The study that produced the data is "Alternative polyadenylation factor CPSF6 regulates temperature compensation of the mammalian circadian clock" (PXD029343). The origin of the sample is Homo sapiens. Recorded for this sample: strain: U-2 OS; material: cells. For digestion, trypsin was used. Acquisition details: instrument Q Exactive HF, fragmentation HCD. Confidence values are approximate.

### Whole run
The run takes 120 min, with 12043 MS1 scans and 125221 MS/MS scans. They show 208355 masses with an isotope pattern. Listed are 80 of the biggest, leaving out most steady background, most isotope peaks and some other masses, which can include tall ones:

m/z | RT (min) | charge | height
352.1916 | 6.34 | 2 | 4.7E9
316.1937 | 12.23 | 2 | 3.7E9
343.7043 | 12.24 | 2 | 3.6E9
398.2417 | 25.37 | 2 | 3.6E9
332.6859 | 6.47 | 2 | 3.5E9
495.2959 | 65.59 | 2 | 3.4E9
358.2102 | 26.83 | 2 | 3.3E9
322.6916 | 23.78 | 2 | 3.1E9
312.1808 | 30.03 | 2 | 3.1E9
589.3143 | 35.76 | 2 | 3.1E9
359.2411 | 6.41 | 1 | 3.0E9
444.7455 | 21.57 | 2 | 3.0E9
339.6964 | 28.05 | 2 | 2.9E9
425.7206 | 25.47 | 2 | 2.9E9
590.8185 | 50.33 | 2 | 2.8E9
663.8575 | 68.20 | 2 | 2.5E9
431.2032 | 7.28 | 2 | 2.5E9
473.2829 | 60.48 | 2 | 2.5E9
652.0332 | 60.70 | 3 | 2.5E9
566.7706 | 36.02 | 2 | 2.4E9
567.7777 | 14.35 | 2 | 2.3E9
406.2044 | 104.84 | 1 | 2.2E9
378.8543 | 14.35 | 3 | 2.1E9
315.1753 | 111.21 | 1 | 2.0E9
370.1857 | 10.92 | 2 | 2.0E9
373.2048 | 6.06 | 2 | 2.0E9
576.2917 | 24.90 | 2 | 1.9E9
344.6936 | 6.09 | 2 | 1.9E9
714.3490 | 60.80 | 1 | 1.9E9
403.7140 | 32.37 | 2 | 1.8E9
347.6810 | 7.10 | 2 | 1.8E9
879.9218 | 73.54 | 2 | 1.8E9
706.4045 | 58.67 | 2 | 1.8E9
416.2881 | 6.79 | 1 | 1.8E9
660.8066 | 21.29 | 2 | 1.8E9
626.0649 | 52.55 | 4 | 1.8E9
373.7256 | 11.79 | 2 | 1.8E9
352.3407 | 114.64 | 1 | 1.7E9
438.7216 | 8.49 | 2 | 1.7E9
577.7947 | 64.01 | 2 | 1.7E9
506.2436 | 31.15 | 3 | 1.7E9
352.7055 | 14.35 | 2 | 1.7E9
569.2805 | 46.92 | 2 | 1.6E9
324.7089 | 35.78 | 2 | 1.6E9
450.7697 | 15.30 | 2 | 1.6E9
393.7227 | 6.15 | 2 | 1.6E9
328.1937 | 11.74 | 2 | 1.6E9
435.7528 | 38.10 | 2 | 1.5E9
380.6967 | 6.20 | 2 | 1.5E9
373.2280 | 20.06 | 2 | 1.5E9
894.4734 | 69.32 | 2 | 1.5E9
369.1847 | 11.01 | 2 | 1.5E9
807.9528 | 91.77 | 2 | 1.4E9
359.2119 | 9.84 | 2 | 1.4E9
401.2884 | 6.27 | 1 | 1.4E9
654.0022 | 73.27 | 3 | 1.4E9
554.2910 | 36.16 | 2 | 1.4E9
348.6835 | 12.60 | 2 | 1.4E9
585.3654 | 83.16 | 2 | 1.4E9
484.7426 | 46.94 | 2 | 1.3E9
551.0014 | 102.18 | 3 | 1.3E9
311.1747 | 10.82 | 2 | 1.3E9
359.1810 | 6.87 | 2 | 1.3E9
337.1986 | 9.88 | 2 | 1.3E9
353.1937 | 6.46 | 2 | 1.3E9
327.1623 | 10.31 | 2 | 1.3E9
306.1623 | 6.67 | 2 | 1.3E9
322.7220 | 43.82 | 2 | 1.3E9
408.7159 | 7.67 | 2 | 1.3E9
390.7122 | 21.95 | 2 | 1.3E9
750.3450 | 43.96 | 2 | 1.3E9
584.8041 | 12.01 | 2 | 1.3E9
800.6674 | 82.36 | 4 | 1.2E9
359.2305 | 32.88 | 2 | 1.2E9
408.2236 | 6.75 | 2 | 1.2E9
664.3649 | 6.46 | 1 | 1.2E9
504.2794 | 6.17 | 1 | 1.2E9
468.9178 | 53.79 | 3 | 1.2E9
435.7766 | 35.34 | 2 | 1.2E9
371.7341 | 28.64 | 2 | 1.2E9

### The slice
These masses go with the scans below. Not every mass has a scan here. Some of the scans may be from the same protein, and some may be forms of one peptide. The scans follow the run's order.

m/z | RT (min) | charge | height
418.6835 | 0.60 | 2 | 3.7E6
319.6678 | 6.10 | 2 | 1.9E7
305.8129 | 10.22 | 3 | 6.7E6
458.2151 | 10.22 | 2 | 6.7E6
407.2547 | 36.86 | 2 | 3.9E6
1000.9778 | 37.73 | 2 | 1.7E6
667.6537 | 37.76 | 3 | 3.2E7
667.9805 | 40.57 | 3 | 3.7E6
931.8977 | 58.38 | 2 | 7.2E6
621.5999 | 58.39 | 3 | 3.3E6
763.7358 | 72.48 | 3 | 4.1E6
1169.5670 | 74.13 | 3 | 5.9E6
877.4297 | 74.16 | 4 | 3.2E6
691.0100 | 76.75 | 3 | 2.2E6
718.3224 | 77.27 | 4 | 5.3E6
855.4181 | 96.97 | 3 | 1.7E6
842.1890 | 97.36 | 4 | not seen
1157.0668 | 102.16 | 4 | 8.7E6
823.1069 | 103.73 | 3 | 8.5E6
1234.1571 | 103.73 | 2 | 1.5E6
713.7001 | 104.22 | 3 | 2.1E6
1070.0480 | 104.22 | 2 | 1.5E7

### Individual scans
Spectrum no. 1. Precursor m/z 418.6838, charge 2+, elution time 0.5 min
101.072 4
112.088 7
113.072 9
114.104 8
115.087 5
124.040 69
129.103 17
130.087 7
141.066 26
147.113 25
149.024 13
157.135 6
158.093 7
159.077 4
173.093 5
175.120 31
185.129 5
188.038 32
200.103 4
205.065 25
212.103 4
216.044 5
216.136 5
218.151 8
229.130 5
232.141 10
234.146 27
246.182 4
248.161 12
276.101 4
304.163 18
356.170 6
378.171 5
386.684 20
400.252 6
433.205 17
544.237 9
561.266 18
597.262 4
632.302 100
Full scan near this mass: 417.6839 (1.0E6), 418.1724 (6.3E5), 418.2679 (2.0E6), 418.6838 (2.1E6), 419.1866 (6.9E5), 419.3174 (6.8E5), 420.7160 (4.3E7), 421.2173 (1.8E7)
Fragment annotation:
mz,ion
175.120,y1
304.163,y2
433.205,y3
561.266,y4
632.302,y5
205.065,b2
276.101,b3
158.093,y1-NH3
544.237,y4-NH3
141.066,b2-CH4SO
212.103,b3-CH4SO
386.684,prec-CH4SO++
101.072,Imm-Q
112.088,Imm-R-NH3
Peptide call: GM(+15.99)AQEER [0.99]

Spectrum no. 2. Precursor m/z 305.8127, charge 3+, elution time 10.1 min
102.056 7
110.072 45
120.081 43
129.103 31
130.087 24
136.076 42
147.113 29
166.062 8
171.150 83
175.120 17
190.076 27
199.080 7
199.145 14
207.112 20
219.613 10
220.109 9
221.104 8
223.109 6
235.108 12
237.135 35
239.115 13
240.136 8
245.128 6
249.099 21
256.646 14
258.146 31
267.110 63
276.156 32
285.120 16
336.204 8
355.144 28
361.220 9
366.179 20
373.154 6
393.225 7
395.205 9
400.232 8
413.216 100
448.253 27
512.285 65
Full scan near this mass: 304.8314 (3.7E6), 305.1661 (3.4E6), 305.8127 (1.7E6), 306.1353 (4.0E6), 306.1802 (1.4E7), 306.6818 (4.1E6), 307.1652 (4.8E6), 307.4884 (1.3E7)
Fragment annotation:
mz,ion
147.113,y1
276.156,y2
129.103,y1-H2O
130.087,y1-NH3
258.146,y2-H2O
102.056,a1
110.072,Imm-H
120.081,Imm-F
Peptide call: EEHPFEK [0.85]

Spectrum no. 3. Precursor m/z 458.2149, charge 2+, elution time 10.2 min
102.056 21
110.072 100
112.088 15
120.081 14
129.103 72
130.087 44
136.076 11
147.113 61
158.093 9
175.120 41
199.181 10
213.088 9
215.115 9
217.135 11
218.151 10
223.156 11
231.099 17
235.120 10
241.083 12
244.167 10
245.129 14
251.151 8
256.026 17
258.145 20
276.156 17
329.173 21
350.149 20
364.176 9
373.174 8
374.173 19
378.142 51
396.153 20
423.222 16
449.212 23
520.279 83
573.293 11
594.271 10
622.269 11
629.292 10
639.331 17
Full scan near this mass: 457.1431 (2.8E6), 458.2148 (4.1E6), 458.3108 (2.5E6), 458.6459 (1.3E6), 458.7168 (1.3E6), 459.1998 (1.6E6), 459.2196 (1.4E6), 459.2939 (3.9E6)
Fragment annotation:
mz,ion
147.113,y1
276.156,y2
423.222,y3
520.279,y4
329.173,y5++
396.153,b3
129.103,y1-H2O
130.087,y1-NH3
258.145,y2-H2O
639.331,y5-H2O
241.083,b2-H2O
378.142,b3-H2O
622.269,b5-H2O
102.056,a1
231.099,a2
449.212,prec-H2O++
217.135,int PF-CO
235.120,int HP
245.129,int PF
374.173,int PFE
110.072,Imm-H
120.081,Imm-F
Peptide call: EEHPFEK [0.99]

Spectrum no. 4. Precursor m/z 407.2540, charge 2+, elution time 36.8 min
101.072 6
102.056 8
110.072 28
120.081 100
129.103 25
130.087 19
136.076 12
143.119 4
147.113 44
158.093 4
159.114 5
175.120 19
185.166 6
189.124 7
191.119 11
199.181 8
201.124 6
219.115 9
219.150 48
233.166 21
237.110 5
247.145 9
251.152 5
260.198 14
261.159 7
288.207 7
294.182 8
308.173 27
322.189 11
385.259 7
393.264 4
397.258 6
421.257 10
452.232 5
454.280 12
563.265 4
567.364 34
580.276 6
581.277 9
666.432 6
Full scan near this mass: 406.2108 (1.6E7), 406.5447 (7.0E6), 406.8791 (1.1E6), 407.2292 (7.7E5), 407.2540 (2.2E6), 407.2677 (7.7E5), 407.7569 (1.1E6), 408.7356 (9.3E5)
Fragment annotation:
mz,ion
147.113,y1
260.198,y2
397.258,y3
454.280,y4
567.364,y5
666.432,y6
247.145,b2
129.103,y1-H2O
130.087,y1-NH3
219.150,a2
251.152,int HL
308.173,int IGH
421.257,int IGHL
110.072,Imm-H
120.081,Imm-F
Peptide call: FVIGHLK [0.95]

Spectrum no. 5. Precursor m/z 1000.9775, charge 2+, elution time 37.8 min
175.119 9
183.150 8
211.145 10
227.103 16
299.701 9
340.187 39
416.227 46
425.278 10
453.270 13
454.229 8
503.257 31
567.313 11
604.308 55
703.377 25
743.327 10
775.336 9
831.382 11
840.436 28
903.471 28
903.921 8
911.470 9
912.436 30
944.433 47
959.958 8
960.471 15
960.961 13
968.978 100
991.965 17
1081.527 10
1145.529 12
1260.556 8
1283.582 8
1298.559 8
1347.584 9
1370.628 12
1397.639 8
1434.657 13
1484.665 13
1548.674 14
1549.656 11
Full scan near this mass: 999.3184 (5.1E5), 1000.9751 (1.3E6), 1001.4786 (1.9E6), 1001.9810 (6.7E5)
Fragment annotation:
mz,ion
175.119,y1
416.227,y4
503.257,y5
604.308,y6
703.377,y7
840.436,y8
911.470,y9
1145.529,y11
1260.556,y12
1347.584,y13
1548.674,y15
831.382,y16++
944.433,y18++
211.145,b2
340.187,b3
453.270,b4
567.313,b5
1298.559,b12
1397.639,b13
1370.628,y14-CH4SO
1484.665,y15-CH4SO
912.436,y18-CH4SO++
183.150,a2
425.278,a4
968.978,prec-CH4SO++
991.965,prec-H2O++
227.103,int PE
454.229,int PEIN
Peptide call: IPEINSSDM(+15.99)SAHVTSPSGR [0.99]

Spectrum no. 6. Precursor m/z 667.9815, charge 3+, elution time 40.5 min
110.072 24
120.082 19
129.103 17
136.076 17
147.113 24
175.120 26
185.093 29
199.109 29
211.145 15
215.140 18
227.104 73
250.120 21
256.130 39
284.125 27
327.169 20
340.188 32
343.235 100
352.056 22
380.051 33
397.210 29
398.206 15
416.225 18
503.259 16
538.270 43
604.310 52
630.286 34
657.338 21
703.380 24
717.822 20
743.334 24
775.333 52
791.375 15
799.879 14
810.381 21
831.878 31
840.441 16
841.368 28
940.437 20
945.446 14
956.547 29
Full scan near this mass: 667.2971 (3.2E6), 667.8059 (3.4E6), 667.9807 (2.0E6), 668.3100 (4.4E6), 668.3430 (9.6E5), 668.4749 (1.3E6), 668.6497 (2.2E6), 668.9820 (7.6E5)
Against scan 5, the neutral mass is about 0.98 Da heavier. Recurring here: that scan's b2, b3, y1, y4, y5, y6, y7 and y8. Shifted by that mass, divided by the ion's charge: that scan's y16++ to 831.878.
Fragment annotation:
mz,ion
175.120,y1
416.225,y4
503.259,y5
604.310,y6
703.380,y7
840.441,y8
717.822,y14++
775.333,y15++
831.878,y16++
630.286,y18+++
211.145,b2
340.188,b3
743.334,y15-CH4SO++
799.879,y16-CH4SO++
110.072,Imm-H
Peptide call: IPEIN(+0.98)SSDM(+15.99)SAHVTSPSGR [0.98]

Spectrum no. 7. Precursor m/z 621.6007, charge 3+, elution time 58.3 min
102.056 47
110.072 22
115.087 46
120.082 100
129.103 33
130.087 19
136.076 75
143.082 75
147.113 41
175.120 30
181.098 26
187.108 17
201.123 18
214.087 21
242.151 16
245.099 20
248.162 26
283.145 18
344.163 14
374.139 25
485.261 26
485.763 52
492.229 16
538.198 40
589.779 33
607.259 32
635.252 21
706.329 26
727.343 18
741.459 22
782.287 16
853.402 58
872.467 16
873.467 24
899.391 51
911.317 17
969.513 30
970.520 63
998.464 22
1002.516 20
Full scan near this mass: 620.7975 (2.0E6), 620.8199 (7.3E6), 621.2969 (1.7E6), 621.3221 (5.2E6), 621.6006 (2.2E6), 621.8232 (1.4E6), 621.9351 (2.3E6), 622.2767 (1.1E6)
Fragment annotation:
mz,ion
147.113,y1
248.162,y2
492.229,y4
607.259,y5
706.329,y6
853.402,y7
538.198,b4
635.252,b5
782.287,b6
129.103,y1-H2O
130.087,y1-NH3
374.139,int PM(+15.99)E
102.056,Imm-E
120.082,Imm-F
Peptide call: FM(+15.99)QDPM(+15.99)EVFVDDETK [0.99]

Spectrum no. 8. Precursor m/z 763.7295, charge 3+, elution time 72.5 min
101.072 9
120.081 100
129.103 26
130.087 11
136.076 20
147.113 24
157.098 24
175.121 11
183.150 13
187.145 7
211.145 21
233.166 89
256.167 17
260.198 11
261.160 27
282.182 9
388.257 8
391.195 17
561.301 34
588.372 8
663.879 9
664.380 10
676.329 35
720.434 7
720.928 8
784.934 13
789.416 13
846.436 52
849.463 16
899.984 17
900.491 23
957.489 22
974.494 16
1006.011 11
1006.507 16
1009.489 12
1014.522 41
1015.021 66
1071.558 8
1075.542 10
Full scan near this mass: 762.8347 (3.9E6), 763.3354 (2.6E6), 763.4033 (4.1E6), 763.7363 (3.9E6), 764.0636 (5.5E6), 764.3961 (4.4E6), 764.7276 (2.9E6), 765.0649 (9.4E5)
Fragment annotation:
mz,ion
147.113,y1
260.198,y2
388.257,y4
588.372,y6
663.879,y13++
784.934,y15++
849.463,y16++
899.984,y17++
957.489,y18++
1015.021,y19++
1071.558,y20++
261.160,b2
129.103,y1-H2O
130.087,y1-NH3
1006.011,y19-H2O++
1006.507,y19-NH3++
233.166,a2
157.098,int VG
120.081,Imm-F
664.380,y13++ 13C
900.491,y17++ 13C
Peptide call: FLN(+0.98)DTEELAVARPEDTVGALK [0.85]; FLNDTEELAVARPEDTVGALK selected as M+1 [0.10]

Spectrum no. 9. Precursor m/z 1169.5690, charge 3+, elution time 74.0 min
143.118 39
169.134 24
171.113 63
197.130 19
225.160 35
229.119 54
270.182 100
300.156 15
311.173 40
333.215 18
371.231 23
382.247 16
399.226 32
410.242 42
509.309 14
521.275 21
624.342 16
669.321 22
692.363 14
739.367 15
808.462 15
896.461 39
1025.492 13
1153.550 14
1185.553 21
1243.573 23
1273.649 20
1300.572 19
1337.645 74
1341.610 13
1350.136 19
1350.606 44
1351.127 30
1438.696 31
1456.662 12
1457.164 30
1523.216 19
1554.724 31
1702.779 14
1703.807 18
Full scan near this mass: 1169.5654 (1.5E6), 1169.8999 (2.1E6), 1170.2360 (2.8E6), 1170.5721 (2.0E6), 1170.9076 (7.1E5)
Fragment annotation:
mz,ion
333.215,y3
896.461,y8
1025.492,y9
1153.550,y10
1337.645,y12
669.321,y12++
1438.696,y13
1702.779,y15
1185.553,y22++
1300.572,y24++
1350.136,y25++
1456.662,y27++
1554.724,y29++
171.113,b2
270.182,b3
399.226,b4
808.462,b8
1273.649,y12-CH4SO
1341.610,y25-NH3++
692.363,b7-NH3
143.118,a2
371.231,a4
169.134,int PV-CO
197.130,int PV
229.119,int VE
311.173,int PVN
410.242,int PVNV
509.309,int PVNVV
1457.164,y27++ 13C
Peptide call: GLVEPVNVVDN(+0.98)GDGTHTVTYTPSQEGPYM(+15.99)VSVK [0.85]

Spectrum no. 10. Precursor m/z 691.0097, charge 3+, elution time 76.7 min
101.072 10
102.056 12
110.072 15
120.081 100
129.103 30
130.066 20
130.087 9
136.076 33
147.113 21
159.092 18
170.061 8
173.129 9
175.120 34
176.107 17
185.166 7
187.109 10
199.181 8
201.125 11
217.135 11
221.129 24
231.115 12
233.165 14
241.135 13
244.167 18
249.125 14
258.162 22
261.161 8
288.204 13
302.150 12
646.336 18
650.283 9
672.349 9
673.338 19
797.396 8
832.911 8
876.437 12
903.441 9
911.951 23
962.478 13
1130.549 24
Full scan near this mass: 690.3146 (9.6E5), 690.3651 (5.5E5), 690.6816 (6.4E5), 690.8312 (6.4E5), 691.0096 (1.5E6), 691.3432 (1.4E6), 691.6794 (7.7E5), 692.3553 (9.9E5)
Fragment annotation: -
Peptide call: unidentified

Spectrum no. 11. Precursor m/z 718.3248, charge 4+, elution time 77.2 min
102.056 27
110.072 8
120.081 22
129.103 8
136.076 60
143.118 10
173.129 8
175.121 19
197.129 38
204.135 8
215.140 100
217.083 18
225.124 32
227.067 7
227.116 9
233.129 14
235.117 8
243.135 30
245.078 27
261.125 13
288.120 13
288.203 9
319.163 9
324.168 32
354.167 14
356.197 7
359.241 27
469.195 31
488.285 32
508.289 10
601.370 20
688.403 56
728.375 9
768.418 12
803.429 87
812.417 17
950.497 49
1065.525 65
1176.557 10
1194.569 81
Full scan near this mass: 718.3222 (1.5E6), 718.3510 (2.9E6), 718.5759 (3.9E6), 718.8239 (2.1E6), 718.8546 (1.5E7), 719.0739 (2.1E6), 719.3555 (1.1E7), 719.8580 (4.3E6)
Fragment annotation: -
Peptide call: no peptide assigned

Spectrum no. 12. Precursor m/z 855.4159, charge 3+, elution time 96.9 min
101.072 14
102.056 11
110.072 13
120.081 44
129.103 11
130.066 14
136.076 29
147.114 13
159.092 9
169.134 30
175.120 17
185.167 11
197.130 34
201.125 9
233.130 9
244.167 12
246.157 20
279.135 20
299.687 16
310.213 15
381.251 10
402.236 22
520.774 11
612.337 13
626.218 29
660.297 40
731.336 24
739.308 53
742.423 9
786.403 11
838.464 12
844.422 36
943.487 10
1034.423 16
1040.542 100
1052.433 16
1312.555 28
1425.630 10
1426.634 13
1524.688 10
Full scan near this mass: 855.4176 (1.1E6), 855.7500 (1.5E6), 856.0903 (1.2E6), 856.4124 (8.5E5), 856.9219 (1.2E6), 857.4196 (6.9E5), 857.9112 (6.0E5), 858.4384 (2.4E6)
Fragment annotation:
mz,ion
175.120,y1
246.157,y2
660.297,y6
731.336,y7
844.422,y8
943.487,y9
1040.542,y10
520.774,y10++
626.218,b5
739.308,b6
1052.433,b9
1312.555,b11
1425.630,b12
1524.688,b13
1034.423,b9-H2O
169.134,int VP-CO
197.130,int VP
310.213,int LVP
381.251,int PVIA
102.056,Imm-E
110.072,Imm-H
120.081,Imm-F
136.076,Imm-Y
1426.634,b12 13C
Peptide call: FN(-17.03)DEHIPESPYLVPVIAPSDDAR [0.70]

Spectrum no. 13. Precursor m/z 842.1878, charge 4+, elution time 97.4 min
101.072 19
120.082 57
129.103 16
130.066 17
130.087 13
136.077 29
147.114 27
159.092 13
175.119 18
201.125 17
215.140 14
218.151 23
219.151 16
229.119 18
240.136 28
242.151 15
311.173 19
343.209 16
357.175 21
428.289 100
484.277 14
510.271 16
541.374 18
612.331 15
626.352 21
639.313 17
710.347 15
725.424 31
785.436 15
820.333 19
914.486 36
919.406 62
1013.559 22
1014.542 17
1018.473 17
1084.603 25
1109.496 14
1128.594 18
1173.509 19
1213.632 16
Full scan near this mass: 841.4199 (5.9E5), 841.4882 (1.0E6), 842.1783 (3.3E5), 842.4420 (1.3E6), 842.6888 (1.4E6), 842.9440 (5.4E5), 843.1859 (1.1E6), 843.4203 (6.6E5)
Fragment annotation:
mz,ion
147.114,y1
218.151,y2
428.289,y4
541.374,y5
785.436,y7
914.486,y8
1013.559,y9
1084.603,y10
1213.632,y11
242.151,b2
357.175,b3
626.352,b6
725.424,b7
129.103,y1-H2O
130.087,y1-NH3
201.125,y2-NH3
229.119,int VE
240.136,int PAA
311.173,int PAAA
510.271,int PAAAAQ
101.072,Imm-Q
Peptide call: IQDVGLVPM(+15.99)GGVM(+15.99)SGAVPAAAAQEAVEEDIPIAK [0.90]

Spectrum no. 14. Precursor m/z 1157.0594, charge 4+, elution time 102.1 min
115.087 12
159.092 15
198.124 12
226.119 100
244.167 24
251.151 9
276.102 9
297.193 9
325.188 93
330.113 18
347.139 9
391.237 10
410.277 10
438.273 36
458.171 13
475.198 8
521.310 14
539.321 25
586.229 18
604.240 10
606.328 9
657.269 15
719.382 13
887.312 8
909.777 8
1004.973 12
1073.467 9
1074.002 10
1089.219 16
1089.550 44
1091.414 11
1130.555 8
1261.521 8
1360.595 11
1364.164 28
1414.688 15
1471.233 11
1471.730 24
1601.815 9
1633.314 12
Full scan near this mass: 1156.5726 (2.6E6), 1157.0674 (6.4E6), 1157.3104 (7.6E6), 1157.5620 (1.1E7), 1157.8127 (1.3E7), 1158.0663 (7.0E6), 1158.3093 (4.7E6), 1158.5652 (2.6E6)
Fragment annotation:
mz,ion
244.167,y2
391.237,y3
606.328,y5
1130.555,y9
1004.973,y17++
1364.164,y23++
909.777,y23+++
1414.688,y24++
1471.233,y25++
1633.314,y28++
1089.219,y28+++
604.240,b5
1091.414,b9
1261.521,b11
1360.595,b12
330.113,b3-H2O
458.171,b4-H2O
586.229,b5-H2O
657.269,b6-H2O
325.188,int VPQ
347.139,int AM(+15.99)Q
438.273,int PQVI
475.198,int AM(+15.99)QQ
539.321,int PQVIT
719.382,int PEEIIH
159.092,Imm-W
1089.550,y28+++ 13C
1471.730,y25++ 13C
Peptide call: EAM(+15.99)QQADDWLGVPQVITPEEIIHPDVDEHSVM(+15.99)TYLSQFPK [0.90]

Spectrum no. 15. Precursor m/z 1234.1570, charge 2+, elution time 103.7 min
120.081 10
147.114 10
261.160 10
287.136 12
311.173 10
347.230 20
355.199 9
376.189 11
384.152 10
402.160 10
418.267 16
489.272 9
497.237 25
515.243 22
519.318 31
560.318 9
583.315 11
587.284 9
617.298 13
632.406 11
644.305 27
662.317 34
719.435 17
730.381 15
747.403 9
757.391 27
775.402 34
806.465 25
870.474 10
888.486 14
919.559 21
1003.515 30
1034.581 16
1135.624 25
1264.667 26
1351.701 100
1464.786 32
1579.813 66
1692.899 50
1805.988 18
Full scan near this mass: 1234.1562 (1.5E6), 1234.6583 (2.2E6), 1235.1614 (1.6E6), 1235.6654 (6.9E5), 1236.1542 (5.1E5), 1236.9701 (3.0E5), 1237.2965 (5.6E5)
Fragment annotation:
mz,ion
147.114,y1
347.230,y3
418.267,y4
519.318,y5
632.406,y6
719.435,y7
806.465,y8
919.559,y9
1034.581,y10
1135.624,y11
1264.667,y12
1351.701,y13
1464.786,y14
1579.813,y15
1692.899,y16
1805.988,y17
515.243,b6
662.317,b7
775.402,b8
888.486,b9
1003.515,b10
311.173,b4-H2O
497.237,b6-H2O
644.305,b7-H2O
757.391,b8-H2O
870.474,b9-H2O
747.403,a8
261.160,int FL
287.136,int GSAA
376.189,int DFL
489.272,int DFLL
120.081,Imm-F
Peptide call: LGSAADFLLDISETDLSSLTASIK [0.99]

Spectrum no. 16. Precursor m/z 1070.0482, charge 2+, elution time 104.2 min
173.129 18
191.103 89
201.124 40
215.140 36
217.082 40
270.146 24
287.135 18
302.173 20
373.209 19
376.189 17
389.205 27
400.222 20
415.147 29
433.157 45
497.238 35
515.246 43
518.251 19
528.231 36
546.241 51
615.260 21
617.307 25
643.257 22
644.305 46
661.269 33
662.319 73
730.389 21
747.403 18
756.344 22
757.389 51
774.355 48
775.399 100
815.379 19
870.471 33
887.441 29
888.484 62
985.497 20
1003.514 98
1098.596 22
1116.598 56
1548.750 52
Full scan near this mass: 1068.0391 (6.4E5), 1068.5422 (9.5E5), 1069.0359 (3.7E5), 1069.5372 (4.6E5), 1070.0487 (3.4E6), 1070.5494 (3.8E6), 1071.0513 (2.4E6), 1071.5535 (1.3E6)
Relative to scan 15, the neutral mass is about 328.22 Da lighter. Recurring here: that scan's b6, b7, b8, b9 and b10. Shifted by that mass: that scan's y5 to 191.103 (y2 here).
Fragment annotation:
mz,ion
191.103,y2
400.222,b5
515.246,b6
662.319,b7
775.399,b8
888.484,b9
1003.514,b10
1116.598,b11
1548.750,b15
373.209,y4-H2O
497.238,b6-H2O
644.305,b7-H2O
757.389,b8-H2O
870.471,b9-H2O
985.497,b10-H2O
1098.596,b11-H2O
747.403,a8
173.129,int IS-CO
201.124,int IS
215.140,int LT
217.082,int SE
287.135,int GSAA
302.173,int SLT
376.189,int DFL
389.205,int SSLT
433.157,int SETD
Peptide call: LGSAADFLLDISETDLSSLTA [0.90]

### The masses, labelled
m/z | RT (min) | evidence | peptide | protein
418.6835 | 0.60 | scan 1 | GM(+15.99)AQEER | DDX39A
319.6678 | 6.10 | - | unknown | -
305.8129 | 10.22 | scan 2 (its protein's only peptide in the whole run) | EEHPFEK | GABARAP (rests on one peptide)
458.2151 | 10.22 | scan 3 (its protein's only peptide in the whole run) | EEHPFEK | GABARAP (rests on one peptide)
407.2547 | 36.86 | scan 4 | FVIGHLK | FADS2 (or a close relative)
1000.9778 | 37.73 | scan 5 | IPEINSSDM(+15.99)SAHVTSPSGR | FLNB
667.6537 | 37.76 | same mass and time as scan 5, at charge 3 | IPEINSSDM(+15.99)SAHVTSPSGR | FLNB
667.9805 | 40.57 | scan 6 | IPEIN(+0.98)SSDM(+15.99)SAHVTSPSGR | FLNB
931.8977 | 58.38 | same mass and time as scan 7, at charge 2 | FM(+15.99)QDPM(+15.99)EVFVDDETK | DDX39A
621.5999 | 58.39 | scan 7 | FM(+15.99)QDPM(+15.99)EVFVDDETK | DDX39A
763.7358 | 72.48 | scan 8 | FLN(+0.98)DTEELAVARPEDTVGALK | TMUB2
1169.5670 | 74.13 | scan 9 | GLVEPVNVVDN(+0.98)GDGTHTVTYTPSQEGPYM(+15.99)VSVK | FLNB
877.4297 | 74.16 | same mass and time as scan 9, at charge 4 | GLVEPVNVVDN(+0.98)GDGTHTVTYTPSQEGPYM(+15.99)VSVK | FLNB
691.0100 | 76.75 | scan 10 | unknown | -
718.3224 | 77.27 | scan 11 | unknown | -
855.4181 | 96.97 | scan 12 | FN(-17.03)DEHIPESPYLVPVIAPSDDAR (uncertain) | FLNB, if the peptide is right
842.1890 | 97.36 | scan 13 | IQDVGLVPM(+15.99)GGVM(+15.99)SGAVPAAAAQEAVEEDIPIAK | MRPL12
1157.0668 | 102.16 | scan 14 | EAM(+15.99)QQADDWLGVPQVITPEEIIHPDVDEHSVM(+15.99)TYLSQFPK | FLNB
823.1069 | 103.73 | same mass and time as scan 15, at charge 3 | LGSAADFLLDISETDLSSLTASIK | FLNB
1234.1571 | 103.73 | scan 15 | LGSAADFLLDISETDLSSLTASIK | FLNB
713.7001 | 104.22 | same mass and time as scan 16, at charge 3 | LGSAADFLLDISETDLSSLTA | FLNB
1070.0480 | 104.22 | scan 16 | LGSAADFLLDISETDLSSLTA | FLNB

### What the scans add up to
- Scans 1 and 7: 2 peptides of ATP-dependent RNA helicase DDX39A (DDX39A, O00148). These scans cover residues 241-255 and 319-325 of its 427 residues.
- Scans 5, 6, 9, 14, 15 and 16: 5 peptides of Filamin-B (FLNB, O75369). These scans cover residues 200-239, 1464-1496, 1920-1943 and 2121-2139 of its 2602 residues. Scan 12 may belong here too.